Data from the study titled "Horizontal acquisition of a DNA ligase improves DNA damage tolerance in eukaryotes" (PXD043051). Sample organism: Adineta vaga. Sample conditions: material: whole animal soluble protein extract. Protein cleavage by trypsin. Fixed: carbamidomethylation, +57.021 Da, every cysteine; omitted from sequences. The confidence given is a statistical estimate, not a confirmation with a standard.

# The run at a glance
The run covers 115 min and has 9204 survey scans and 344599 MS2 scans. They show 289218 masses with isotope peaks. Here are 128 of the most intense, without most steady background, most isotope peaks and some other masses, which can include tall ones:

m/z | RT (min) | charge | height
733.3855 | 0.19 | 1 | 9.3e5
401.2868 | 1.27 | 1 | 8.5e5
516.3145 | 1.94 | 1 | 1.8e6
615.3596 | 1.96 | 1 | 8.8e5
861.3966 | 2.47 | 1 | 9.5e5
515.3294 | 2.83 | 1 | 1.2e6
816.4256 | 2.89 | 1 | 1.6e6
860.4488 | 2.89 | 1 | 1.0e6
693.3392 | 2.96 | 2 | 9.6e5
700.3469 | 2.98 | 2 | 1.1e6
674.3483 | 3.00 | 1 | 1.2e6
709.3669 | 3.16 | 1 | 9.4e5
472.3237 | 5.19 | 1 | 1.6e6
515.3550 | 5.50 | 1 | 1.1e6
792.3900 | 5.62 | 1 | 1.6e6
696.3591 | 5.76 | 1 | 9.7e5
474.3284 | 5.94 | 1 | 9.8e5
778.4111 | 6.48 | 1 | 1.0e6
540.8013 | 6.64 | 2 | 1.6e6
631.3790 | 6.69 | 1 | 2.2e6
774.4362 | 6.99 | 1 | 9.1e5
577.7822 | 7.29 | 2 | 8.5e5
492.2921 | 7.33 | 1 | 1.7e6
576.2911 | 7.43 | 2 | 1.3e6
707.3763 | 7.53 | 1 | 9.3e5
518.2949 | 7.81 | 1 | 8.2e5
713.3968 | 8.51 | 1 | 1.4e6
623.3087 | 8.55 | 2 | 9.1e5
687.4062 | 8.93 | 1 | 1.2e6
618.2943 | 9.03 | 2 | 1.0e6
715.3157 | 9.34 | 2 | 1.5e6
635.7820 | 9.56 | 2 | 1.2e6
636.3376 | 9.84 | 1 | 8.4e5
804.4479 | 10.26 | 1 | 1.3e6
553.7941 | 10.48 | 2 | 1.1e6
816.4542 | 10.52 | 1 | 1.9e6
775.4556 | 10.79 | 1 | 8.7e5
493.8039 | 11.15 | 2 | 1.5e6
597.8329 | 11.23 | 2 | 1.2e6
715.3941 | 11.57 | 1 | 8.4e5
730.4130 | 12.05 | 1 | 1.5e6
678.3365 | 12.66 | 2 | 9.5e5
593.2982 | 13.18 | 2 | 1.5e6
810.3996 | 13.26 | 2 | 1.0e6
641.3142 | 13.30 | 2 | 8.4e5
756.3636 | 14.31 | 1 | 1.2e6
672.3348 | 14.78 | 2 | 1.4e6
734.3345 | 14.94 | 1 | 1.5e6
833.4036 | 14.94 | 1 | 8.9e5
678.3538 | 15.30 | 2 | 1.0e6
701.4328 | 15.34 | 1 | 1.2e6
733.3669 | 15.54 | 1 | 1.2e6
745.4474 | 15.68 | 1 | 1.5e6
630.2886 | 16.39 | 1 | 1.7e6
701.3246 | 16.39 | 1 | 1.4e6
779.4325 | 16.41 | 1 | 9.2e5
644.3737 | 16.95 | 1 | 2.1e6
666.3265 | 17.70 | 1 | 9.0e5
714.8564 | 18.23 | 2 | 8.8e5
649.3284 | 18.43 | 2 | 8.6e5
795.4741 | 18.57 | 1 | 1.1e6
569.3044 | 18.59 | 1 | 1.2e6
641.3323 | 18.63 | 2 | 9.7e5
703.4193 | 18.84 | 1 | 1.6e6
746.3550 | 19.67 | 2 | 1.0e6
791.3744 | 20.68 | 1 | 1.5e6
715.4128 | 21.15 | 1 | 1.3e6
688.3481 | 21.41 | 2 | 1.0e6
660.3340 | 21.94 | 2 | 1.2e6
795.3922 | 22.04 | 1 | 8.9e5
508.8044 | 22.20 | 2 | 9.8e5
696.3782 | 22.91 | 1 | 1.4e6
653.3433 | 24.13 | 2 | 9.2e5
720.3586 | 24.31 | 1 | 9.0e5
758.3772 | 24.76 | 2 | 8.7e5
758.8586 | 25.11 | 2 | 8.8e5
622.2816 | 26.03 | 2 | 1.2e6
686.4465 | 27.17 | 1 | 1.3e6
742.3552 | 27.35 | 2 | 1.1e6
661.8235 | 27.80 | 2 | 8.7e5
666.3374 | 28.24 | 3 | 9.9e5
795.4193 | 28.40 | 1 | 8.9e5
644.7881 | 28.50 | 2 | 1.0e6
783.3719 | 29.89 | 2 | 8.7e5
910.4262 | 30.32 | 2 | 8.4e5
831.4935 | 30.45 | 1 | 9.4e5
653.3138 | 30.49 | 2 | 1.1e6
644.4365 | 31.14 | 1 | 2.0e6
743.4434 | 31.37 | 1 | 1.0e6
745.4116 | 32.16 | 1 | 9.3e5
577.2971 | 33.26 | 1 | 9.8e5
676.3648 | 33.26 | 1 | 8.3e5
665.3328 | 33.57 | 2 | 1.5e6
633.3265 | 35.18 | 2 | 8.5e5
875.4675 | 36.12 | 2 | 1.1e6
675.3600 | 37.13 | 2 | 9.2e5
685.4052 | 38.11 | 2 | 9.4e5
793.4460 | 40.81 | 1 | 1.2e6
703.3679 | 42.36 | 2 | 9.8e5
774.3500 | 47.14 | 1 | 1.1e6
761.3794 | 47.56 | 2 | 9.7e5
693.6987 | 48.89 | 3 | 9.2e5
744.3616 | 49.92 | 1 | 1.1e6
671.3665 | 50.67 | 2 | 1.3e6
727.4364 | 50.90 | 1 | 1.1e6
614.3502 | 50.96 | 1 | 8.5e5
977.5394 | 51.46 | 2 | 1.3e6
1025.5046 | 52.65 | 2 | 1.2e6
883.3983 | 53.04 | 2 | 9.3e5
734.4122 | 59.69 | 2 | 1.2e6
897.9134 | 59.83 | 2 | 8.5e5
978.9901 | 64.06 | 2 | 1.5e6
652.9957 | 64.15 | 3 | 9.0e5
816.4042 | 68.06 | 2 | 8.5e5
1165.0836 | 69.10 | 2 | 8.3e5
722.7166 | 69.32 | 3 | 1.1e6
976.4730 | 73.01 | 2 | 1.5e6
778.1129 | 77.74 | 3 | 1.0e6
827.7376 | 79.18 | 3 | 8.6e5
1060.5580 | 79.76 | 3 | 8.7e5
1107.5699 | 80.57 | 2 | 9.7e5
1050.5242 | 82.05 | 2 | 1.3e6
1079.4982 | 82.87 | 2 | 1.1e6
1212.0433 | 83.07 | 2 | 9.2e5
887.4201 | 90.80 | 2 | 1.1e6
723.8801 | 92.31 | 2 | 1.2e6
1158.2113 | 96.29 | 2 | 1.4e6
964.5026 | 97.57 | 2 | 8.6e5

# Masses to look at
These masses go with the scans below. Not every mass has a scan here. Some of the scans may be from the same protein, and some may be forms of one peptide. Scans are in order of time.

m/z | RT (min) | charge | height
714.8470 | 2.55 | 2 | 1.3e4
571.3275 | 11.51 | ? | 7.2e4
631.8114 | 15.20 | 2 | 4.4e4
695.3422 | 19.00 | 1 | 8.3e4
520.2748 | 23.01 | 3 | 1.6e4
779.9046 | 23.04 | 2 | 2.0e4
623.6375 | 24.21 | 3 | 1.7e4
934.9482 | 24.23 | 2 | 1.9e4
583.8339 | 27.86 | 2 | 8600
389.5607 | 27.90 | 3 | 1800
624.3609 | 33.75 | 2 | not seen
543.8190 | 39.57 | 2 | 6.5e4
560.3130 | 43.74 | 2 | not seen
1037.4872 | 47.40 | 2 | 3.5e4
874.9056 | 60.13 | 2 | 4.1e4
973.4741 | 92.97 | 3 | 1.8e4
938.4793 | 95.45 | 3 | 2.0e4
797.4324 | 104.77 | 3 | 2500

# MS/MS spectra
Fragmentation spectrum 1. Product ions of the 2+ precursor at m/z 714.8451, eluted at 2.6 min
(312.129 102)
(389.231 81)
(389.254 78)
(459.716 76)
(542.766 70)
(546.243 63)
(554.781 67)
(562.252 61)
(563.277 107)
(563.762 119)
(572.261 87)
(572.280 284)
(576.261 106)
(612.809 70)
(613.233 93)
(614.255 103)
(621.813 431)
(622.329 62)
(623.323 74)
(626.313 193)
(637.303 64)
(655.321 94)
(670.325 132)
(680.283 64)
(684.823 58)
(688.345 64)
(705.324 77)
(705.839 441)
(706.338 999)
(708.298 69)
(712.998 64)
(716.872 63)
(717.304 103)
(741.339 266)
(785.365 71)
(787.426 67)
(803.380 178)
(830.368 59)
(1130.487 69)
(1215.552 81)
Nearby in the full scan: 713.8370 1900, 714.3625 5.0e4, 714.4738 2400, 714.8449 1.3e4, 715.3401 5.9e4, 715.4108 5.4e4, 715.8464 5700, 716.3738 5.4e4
Potential peptides:
#1 GEVPKDDANDGRR [70%]
Assigned peaks:
m/z 563.277: y10-H2O^2
m/z 563.762: y10-NH3^2
m/z 572.280: y10^2
m/z 612.809: y11-H2O^2
m/z 621.813: y11^2
m/z 626.313: b6
m/z 670.325: y6-H2O
m/z 688.345: y6
m/z 705.839: prec-H2O^2
m/z 706.338: prec-NH3^2
m/z 741.339: b7
m/z 785.365: y7-H2O
m/z 803.380: y7

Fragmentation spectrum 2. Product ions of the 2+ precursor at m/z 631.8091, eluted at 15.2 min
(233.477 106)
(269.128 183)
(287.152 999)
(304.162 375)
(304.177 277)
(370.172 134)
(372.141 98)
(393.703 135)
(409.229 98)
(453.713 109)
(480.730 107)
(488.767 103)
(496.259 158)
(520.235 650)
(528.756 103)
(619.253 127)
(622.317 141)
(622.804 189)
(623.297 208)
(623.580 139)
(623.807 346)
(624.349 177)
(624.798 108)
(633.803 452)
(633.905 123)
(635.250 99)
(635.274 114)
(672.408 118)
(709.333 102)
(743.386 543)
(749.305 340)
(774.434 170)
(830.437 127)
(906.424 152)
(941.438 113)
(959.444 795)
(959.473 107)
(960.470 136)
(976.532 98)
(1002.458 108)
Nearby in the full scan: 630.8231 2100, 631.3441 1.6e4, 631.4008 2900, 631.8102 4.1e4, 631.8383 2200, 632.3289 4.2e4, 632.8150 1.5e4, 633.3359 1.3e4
Potential peptides:
#1 FRPLNDSEER [99%]
Assigned peaks:
m/z 287.152: b2-NH3
m/z 304.162: y2
m/z 304.177: b2
m/z 520.235: y4
m/z 622.804: prec-H2O^2
m/z 623.297: prec-NH3^2
m/z 635.274: y5
m/z 743.386: b6
m/z 749.305: y6
m/z 941.438: b8-H2O
m/z 959.444: b8

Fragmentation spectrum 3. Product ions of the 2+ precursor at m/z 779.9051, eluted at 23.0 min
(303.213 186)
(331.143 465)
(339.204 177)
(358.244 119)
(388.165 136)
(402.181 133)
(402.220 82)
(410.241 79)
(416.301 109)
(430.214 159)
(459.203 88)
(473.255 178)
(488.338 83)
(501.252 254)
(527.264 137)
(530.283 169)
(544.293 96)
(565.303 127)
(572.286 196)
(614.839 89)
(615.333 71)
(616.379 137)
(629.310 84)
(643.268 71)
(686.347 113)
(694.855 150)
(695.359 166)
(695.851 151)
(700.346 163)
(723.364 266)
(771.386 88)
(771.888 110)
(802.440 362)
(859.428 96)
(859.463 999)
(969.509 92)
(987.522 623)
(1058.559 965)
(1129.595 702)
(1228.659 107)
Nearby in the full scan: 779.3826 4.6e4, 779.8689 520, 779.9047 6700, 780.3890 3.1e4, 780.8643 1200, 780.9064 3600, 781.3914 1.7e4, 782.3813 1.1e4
Potential peptides:
#1 LGCVAAQGGEEAIKR [99%]
Assigned peaks:
m/z 303.213: y2
m/z 331.143: b3
m/z 388.165: GCVA internal
m/z 402.181: CVAA internal
m/z 402.220: a4
m/z 416.301: y3
m/z 430.214: b4
m/z 473.255: a5
m/z 501.252: b5
m/z 544.293: a6
m/z 565.303: y11^2
m/z 572.286: b6
m/z 614.839: y12^2
m/z 616.379: y5
m/z 686.347: y13-NH3^2
m/z 694.855: y13^2
m/z 695.359: y13^2+i
m/z 700.346: b7
m/z 723.364: y14^2
m/z 771.386: prec-NH3^2
m/z 771.888: prec-NH3^2+i
m/z 802.440: y7
m/z 859.463: y8
m/z 969.509: y9-H2O
m/z 987.522: y9
m/z 1058.559: y10
m/z 1129.595: y11
m/z 1228.659: y12

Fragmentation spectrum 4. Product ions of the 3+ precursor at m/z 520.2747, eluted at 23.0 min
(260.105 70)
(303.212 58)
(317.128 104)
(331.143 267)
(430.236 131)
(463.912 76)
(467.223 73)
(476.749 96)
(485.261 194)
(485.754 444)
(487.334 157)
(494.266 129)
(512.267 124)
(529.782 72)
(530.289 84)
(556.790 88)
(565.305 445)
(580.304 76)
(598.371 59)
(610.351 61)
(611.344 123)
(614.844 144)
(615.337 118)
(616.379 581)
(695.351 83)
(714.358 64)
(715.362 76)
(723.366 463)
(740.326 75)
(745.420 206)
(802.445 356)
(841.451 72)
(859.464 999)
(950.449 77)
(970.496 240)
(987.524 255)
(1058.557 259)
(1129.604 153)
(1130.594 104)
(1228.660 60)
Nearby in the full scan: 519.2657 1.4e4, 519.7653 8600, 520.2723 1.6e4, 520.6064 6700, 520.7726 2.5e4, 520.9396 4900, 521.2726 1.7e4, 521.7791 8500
Same neutral mass as scan 3, at another charge and at about the same time. The peaks in common include scan 3's y8, y9, y10, y11, y11^2, y12, y12^2 and y14^2.
Potential peptides:
#1 LGCVAAQGGEEAIKR [99%]
Assigned peaks:
m/z 260.105: CV internal
m/z 303.212: y2
m/z 317.128: GCV internal
m/z 331.143: b3
m/z 430.236: y8^2
m/z 485.261: y9-H2O^2
m/z 485.754: y9-NH3^2
m/z 487.334: y4
m/z 494.266: y9^2
m/z 529.782: y10^2
m/z 556.790: y11-NH3^2
m/z 565.305: y11^2
m/z 598.371: y5-H2O
m/z 614.844: y12^2
m/z 616.379: y5
m/z 714.358: y14-H2O^2
m/z 723.366: y14^2
m/z 740.326: b8-NH3
m/z 745.420: y6
m/z 802.445: y7
m/z 841.451: y8-H2O
m/z 859.464: y8
m/z 970.496: y9-NH3
m/z 987.524: y9
m/z 1058.557: y10
m/z 1129.604: y11
m/z 1228.660: y12

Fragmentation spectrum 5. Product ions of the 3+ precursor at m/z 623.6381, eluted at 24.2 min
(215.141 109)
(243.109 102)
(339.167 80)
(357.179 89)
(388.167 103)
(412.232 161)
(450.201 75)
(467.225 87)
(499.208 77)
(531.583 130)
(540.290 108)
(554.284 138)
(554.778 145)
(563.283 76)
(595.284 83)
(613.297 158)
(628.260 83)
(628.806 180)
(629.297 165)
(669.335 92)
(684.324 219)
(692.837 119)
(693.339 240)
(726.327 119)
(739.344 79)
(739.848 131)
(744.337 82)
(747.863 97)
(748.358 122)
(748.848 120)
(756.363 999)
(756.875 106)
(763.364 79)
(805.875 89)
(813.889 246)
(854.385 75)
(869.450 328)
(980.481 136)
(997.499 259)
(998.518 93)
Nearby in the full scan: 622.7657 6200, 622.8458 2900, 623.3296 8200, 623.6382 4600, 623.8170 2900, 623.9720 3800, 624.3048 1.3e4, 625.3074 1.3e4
Potential peptides:
#1 ELNQQMQQISEQHQK [99%]
Assigned peaks:
m/z 215.141: a2
m/z 243.109: NQ internal
m/z 339.167: b3-H2O
m/z 357.179: b3
m/z 388.167: QQM internal
m/z 412.232: y3
m/z 467.225: b4-H2O
m/z 540.290: y4
m/z 554.284: y9-H2O^2
m/z 554.778: y9-NH3^2
m/z 563.283: y9^2
m/z 595.284: b5-H2O
m/z 613.297: b5
m/z 628.806: y10^2
m/z 669.335: y5
m/z 684.324: y11-NH3^2
m/z 692.837: y11^2
m/z 726.327: b6-H2O
m/z 739.344: y6-NH3
m/z 744.337: b6
m/z 747.863: y12-H2O^2
m/z 748.358: y12-NH3^2
m/z 756.363: y6
m/z 756.875: y12^2
m/z 813.889: y13^2
m/z 854.385: b7-H2O
m/z 869.450: y7
m/z 980.481: y8-NH3
m/z 997.499: y8

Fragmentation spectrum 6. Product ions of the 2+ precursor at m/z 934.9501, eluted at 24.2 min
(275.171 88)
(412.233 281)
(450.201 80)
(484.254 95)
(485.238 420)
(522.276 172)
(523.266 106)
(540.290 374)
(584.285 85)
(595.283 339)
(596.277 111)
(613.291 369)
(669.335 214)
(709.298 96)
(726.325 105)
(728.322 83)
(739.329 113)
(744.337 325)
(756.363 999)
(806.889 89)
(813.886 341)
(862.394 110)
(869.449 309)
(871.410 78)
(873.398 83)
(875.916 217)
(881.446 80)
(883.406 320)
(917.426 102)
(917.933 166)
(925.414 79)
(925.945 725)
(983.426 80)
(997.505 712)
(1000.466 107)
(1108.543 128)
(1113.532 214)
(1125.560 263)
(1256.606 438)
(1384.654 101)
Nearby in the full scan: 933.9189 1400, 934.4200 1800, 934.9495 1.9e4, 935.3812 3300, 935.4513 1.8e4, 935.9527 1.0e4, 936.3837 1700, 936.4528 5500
The same neutral mass as scan 5, at another charge and at about the same time. Shared peaks include that scan's b6, y3, y4, y5, y6, y7, y8 and y13^2.
Potential peptides:
#1 ELNQQMQQISEQHQK [99%]
Assigned peaks:
m/z 275.171: y2
m/z 412.233: y3
m/z 484.254: LNQQ internal
m/z 485.238: b4
m/z 522.276: y4-H2O
m/z 523.266: y4-NH3
m/z 540.290: y4
m/z 595.283: b5-H2O
m/z 596.277: b5-NH3
m/z 613.291: b5
m/z 669.335: y5
m/z 726.325: b6-H2O
m/z 739.329: y6-NH3
m/z 744.337: b6
m/z 756.363: y6
m/z 813.886: y13^2
m/z 869.449: y7
m/z 925.945: prec-H2O^2
m/z 983.426: b8-NH3
m/z 997.505: y8
m/z 1000.466: b8
m/z 1108.543: y9-NH3
m/z 1113.532: b9
m/z 1125.560: y9
m/z 1256.606: y10
m/z 1384.654: y11

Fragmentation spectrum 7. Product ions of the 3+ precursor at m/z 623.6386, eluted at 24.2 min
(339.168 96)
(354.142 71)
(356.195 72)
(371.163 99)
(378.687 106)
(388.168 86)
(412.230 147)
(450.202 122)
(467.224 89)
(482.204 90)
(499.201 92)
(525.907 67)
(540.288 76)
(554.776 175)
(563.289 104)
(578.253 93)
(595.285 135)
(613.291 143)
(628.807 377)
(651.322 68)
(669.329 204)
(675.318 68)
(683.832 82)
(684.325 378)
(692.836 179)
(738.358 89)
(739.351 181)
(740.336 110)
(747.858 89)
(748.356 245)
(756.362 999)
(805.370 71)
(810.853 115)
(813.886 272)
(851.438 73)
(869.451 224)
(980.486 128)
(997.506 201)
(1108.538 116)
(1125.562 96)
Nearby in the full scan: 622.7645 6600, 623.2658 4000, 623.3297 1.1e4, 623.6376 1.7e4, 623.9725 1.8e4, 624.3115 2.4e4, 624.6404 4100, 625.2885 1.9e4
Same precursor as scan 5 and at about the same time. Shared peaks include that scan's y5, y6, y7, y8, y9^2, y10^2, y11^2 and y13^2.
Potential peptides:
#1 ELNQQMQQISEQHQK [99%]
Assigned peaks:
m/z 339.168: b3-H2O
m/z 356.195: LNQ internal
m/z 378.687: y6^2
m/z 412.230: y3
m/z 467.224: b4-H2O
m/z 540.288: y4
m/z 554.776: y9-NH3^2
m/z 563.289: y9^2
m/z 595.285: b5-H2O
m/z 613.291: b5
m/z 628.807: y10^2
m/z 651.322: y5-H2O
m/z 669.329: y5
m/z 683.832: y11-H2O^2
m/z 684.325: y11-NH3^2
m/z 692.836: y11^2
m/z 738.358: y6-H2O
m/z 747.858: y12-H2O^2
m/z 748.356: y12-NH3^2
m/z 756.362: y6
m/z 805.370: y13-NH3^2
m/z 813.886: y13^2
m/z 851.438: y7-H2O
m/z 869.451: y7
m/z 980.486: y8-NH3
m/z 997.506: y8
m/z 1108.538: y9-NH3
m/z 1125.562: y9

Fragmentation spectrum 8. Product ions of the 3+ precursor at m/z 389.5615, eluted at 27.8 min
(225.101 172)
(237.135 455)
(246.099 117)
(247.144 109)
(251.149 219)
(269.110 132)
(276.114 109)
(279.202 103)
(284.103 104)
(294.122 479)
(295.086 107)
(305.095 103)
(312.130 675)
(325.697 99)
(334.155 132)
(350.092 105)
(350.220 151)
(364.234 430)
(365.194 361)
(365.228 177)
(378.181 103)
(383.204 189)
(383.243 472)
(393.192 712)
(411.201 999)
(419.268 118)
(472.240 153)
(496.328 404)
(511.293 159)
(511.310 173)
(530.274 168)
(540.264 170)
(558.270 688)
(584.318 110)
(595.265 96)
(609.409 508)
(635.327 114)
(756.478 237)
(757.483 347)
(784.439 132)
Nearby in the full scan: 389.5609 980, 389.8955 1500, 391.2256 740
Potential peptides:
#1 SHSVFLIHVK [99%]
Assigned peaks:
m/z 225.101: b2
m/z 237.135: HV internal
m/z 247.144: VF internal
m/z 294.122: b3-H2O
m/z 312.130: b3
m/z 350.220: IHV internal
m/z 364.234: LIH internal
m/z 383.204: a4
m/z 383.243: y3
m/z 393.192: b4-H2O
m/z 411.201: b4
m/z 496.328: y4
m/z 530.274: a5
m/z 540.264: b5-H2O
m/z 558.270: b5
m/z 609.409: y5
m/z 756.478: y6
m/z 784.439: b7

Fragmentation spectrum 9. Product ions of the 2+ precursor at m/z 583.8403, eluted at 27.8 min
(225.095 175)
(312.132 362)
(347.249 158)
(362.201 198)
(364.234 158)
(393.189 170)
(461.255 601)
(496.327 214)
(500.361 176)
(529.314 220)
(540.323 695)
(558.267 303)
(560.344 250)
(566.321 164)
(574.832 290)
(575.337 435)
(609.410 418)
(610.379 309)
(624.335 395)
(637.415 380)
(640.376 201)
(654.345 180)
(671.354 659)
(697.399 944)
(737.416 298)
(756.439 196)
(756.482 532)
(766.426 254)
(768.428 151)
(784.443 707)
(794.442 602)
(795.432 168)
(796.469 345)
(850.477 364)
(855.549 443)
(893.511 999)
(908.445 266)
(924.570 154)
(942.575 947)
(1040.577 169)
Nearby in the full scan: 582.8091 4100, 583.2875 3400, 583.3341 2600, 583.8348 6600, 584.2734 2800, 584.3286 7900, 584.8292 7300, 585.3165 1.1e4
The same neutral mass as scan 8, in a different charge state and at about the same time. Recurring here: that scan's b2, b3, b5, b7, y4, y5 and y6.
Potential peptides:
#1 SHSVFLIHVK [99%]
Assigned peaks:
m/z 225.095: b2
m/z 312.132: b3
m/z 364.234: LIH internal
m/z 393.189: b4-H2O
m/z 461.255: b8^2
m/z 496.327: y4
m/z 540.323: y9^2
m/z 558.267: b5
m/z 574.832: prec-H2O^2
m/z 609.410: y5
m/z 671.354: b6
m/z 756.439: a7
m/z 756.482: y6
m/z 766.426: b7-H2O
m/z 784.443: b7
m/z 855.549: y7
m/z 924.570: y8-H2O
m/z 942.575: y8

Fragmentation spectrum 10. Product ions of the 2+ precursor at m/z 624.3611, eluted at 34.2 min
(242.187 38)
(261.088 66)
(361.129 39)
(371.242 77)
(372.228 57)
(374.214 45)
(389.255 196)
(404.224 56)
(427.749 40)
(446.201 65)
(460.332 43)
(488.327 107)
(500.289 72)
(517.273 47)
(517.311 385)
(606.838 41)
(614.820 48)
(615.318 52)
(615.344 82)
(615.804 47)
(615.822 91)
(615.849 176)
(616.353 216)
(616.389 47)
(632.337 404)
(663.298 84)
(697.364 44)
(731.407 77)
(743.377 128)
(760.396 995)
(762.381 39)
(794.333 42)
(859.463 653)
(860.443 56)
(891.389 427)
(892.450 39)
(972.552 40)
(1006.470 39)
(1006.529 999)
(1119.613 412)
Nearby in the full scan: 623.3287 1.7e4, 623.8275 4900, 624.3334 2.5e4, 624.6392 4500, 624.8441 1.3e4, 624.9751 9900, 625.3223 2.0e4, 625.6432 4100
Potential peptides:
#1 KLFVQDLQTR [99%]
Assigned peaks:
m/z 242.187: b2
m/z 371.242: b3-H2O
m/z 372.228: b3-NH3
m/z 389.255: b3
m/z 404.224: y3
m/z 460.332: a4
m/z 488.327: b4
m/z 500.289: y4-NH3
m/z 517.311: y4
m/z 615.318: y5-NH3
m/z 615.344: prec-H2O^2
m/z 615.849: prec-NH3^2
m/z 616.353: prec-NH3^2+i
m/z 616.389: b5
m/z 632.337: y5
m/z 731.407: b6
m/z 743.377: y6-NH3
m/z 760.396: y6
m/z 859.463: y7
m/z 972.552: b8
m/z 1006.529: y8
m/z 1119.613: y9

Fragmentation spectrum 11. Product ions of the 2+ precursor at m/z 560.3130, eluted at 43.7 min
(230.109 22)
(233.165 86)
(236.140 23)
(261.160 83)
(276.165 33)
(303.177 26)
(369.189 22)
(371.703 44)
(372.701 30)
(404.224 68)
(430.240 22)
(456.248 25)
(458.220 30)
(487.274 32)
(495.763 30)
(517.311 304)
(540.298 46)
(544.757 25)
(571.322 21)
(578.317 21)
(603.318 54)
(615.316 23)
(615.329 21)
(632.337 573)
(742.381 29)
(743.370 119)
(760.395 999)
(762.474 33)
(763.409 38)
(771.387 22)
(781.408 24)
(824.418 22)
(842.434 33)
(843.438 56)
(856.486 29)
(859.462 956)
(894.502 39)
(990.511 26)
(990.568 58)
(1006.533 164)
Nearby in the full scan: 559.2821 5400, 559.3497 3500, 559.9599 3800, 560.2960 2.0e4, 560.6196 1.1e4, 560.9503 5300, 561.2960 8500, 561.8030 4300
Relative to scan 10, this peptide measures about 128.10 Da lighter. Shared peaks include scan 10's y3, y4, y5, y6, y7 and y8. Moved by the same mass: scan 10's b3 to 261.160 (b2 here), b6 to 603.318 (b5 here).
Potential peptides:
#1 LFVQDLQTR [99%]
Assigned peaks:
m/z 233.165: a2
m/z 261.160: b2
m/z 276.165: y2
m/z 404.224: y3
m/z 430.240: y7^2
m/z 456.248: VQDL internal
m/z 517.311: y4
m/z 603.318: b5
m/z 615.316: y5-NH3
m/z 632.337: y5
m/z 742.381: y6-H2O
m/z 743.370: y6-NH3
m/z 760.395: y6
m/z 842.434: y7-NH3
m/z 859.462: y7
m/z 1006.533: y8

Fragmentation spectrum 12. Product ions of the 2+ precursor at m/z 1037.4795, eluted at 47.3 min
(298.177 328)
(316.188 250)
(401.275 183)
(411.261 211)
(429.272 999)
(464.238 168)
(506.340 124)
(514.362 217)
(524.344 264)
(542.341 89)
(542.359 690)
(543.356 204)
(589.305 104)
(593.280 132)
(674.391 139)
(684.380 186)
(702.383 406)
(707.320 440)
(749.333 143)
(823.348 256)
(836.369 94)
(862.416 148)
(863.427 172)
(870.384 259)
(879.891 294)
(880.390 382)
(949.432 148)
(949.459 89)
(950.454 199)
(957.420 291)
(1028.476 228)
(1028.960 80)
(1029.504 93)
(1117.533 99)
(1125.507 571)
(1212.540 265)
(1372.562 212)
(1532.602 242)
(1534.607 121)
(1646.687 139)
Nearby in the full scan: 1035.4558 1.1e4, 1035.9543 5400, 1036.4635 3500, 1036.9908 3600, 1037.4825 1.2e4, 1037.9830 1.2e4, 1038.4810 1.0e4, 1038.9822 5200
Potential peptides:
#1 TTIIICCSPASYNESETK [65%]
#2 TTIILCCSPASYNESETK [35%]
Assigned peaks for the leading candidate:
m/z 298.177: b3-H2O
m/z 316.188: b3
m/z 401.275: a4
m/z 411.261: b4-H2O
m/z 429.272: b4
m/z 464.238: y4
m/z 514.362: a5
m/z 524.344: b5-H2O
m/z 542.359: b5
m/z 593.280: y5
m/z 674.391: a6
m/z 684.380: b6-H2O
m/z 702.383: b6
m/z 707.320: y6
m/z 823.348: y14^2
m/z 862.416: b7
m/z 870.384: y7
m/z 879.891: y15^2
m/z 880.390: y15^2+i
m/z 949.459: b8
m/z 957.420: y8
m/z 1028.476: prec-H2O^2
m/z 1028.960: prec-NH3^2
m/z 1117.533: b10
m/z 1125.507: y10
m/z 1212.540: y11
m/z 1372.562: y12
m/z 1532.602: y13

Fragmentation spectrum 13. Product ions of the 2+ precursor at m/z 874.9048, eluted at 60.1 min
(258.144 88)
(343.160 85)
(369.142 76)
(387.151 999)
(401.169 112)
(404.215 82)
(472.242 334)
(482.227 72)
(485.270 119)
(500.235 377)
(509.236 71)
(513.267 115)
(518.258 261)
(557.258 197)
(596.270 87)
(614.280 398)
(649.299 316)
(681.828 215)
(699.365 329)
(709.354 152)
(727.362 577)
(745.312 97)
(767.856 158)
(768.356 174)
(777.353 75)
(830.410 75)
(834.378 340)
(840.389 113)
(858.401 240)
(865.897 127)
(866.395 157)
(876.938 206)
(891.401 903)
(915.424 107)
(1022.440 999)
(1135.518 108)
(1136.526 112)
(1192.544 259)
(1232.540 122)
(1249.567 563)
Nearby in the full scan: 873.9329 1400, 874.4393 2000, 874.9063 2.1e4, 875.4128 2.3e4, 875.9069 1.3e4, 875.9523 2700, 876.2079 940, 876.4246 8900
Potential peptides:
#1 DVGDIGGIMGGQMNEQK [99%]
Assigned peaks:
m/z 258.144: y2-NH3
m/z 343.160: GDIG internal
m/z 369.142: b4-H2O
m/z 387.151: b4
m/z 404.215: y3
m/z 472.242: a5
m/z 482.227: b5-H2O
m/z 500.235: b5
m/z 518.258: y4
m/z 557.258: b6
m/z 596.270: b7-H2O
m/z 614.280: b7
m/z 649.299: y5
m/z 681.828: y13^2
m/z 699.365: a8
m/z 709.354: b8-H2O
m/z 727.362: b8
m/z 767.856: y15^2
m/z 768.356: y15^2+i
m/z 777.353: y6
m/z 830.410: a9
m/z 834.378: y7
m/z 840.389: b9-H2O
m/z 858.401: b9
m/z 865.897: prec-H2O^2
m/z 866.395: prec-NH3^2
m/z 891.401: y8
m/z 915.424: b10
m/z 1022.440: y9
m/z 1135.518: y10
m/z 1136.526: y10+i
m/z 1192.544: y11
m/z 1232.540: y12-NH3
m/z 1249.567: y12

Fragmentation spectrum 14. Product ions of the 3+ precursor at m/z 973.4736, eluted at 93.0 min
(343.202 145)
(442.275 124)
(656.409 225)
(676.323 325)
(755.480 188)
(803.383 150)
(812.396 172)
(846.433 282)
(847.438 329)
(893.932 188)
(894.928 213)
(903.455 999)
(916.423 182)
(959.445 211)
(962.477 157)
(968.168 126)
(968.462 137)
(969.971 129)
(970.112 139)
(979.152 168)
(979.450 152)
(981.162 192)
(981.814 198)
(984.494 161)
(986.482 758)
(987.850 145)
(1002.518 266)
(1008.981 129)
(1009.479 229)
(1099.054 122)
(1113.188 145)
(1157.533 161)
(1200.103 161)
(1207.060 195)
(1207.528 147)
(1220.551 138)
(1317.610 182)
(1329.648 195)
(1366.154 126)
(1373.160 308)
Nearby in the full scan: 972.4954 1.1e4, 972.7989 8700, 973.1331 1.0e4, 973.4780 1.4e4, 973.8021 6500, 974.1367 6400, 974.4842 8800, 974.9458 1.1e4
Potential peptides: unassigned
Several fragments fit a peptide of similar m/z: MVLNGELDHLPEGAFYMVGGIEDVSAR, charge 3, m/z 973.80; its peaks: y6 676.323, y8 846.433, y9 903.455, y10 1002.518, b9 1009.479

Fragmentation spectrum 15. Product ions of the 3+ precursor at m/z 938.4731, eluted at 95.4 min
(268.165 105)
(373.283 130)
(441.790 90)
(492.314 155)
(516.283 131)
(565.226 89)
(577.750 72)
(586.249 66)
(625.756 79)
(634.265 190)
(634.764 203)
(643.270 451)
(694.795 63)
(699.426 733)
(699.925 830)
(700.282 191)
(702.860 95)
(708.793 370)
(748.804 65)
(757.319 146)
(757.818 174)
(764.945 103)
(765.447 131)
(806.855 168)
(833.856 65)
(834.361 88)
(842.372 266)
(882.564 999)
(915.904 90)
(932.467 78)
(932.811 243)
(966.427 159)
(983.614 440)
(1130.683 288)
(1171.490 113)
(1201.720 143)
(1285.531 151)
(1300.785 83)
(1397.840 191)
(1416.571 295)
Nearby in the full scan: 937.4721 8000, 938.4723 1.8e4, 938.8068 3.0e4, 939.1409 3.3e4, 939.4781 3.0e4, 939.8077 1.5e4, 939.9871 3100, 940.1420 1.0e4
Potential peptides:
#1 DTSNFDKDFTNMPVAFTPIE(me)AVIVK [25%]
#2 DTSNFDKDFTNMPVAFTPIEAVIVK(me) [5%]
Assigned peaks for the leading candidate:
m/z 268.165: PVA internal
m/z 441.790: y8^2
m/z 492.314: y9^2
m/z 516.283: PVAFT internal
m/z 565.226: b5
m/z 586.249: b10^2
m/z 634.265: b11-H2O^2
m/z 634.764: b11-NH3^2
m/z 643.270: b11^2
m/z 699.426: y13^2
m/z 699.925: y13^2+i
m/z 700.282: b12-NH3^2
m/z 708.793: b12^2
m/z 748.804: b13-NH3^2
m/z 757.319: b13^2
m/z 757.818: b13^2+i
m/z 764.945: y14^2
m/z 765.447: y14^2+i
m/z 806.855: b14^2
m/z 833.856: b15-NH3^2
m/z 834.361: b15-NH3^2+i
m/z 842.372: b15^2
m/z 882.564: y8
m/z 915.904: b16^2
m/z 932.467: prec-H2O^3
m/z 966.427: b17^2
m/z 983.614: y9
m/z 1130.683: y10
m/z 1171.490: b10
m/z 1201.720: y11
m/z 1285.531: b11
m/z 1300.785: y12
m/z 1397.840: y13
m/z 1416.571: b12

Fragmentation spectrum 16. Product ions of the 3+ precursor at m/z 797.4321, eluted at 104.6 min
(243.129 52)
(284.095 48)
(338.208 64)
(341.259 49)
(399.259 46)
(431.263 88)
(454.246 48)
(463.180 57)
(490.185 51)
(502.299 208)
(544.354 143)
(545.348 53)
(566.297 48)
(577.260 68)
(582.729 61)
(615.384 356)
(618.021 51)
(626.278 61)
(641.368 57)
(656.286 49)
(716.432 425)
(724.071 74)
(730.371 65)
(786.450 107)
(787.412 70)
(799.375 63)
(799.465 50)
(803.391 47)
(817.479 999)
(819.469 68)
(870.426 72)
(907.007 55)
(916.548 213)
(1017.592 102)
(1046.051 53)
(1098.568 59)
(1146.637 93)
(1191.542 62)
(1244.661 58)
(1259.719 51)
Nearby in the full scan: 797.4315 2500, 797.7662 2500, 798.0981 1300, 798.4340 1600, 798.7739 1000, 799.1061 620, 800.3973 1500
Potential peptides: no reliable match

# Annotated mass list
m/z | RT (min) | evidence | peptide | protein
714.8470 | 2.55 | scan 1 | GEVPKDDANDGRR (uncertain) | protein kinase C (A0A818XR00), if the peptide is right
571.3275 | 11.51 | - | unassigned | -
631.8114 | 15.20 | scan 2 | FRPLNDSEER | a variant or close relative of Kinesin heavy chain (A0A815KE27)
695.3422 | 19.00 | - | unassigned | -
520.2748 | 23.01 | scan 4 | LGCVAAQGGEEAIKR | protein kinase C (A0A818XR00)
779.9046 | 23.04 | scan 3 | LGCVAAQGGEEAIKR | protein kinase C (A0A818XR00)
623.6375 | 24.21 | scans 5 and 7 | ELNQQMQQISEQHQK | a variant or close relative of Kinesin heavy chain (A0A815KE27)
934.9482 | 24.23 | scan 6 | ELNQQMQQISEQHQK | a variant or close relative of Kinesin heavy chain (A0A815KE27)
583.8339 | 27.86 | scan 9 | SHSVFLIHVK | a variant or close relative of Kinesin heavy chain (A0A815KE27)
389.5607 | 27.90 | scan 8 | SHSVFLIHVK | a variant or close relative of Kinesin heavy chain (A0A815KE27)
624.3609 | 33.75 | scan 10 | KLFVQDLQTR | a variant or close relative of Kinesin heavy chain (A0A815KE27)
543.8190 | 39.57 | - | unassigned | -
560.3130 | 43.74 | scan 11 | LFVQDLQTR | a variant or close relative of Kinesin heavy chain (A0A815KE27)
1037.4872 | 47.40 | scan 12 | TTIIICCSPASYNESETK (I or L uncertain) | a variant or close relative of Kinesin heavy chain (A0A815KE27)
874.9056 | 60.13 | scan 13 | DVGDIGGIMGGQMNEQK | a variant or close relative of Kinesin heavy chain (A0A815KE27)
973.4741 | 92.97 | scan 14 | unassigned | -
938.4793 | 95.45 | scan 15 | DTSNFDKDFTNMPVAFTPIE(me)AVIVK (only a guess) | protein kinase C (A0A818XR00), if the peptide is right
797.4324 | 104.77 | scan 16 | unassigned | -

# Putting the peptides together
- Scans 2, 5, 6, 7, 8, 9, 10, 11, 12 and 13: 7 peptides of Kinesin heavy chain (EDS130_LOCUS35653, A0A815KE27, Adineta ricciae) or of its close relatives.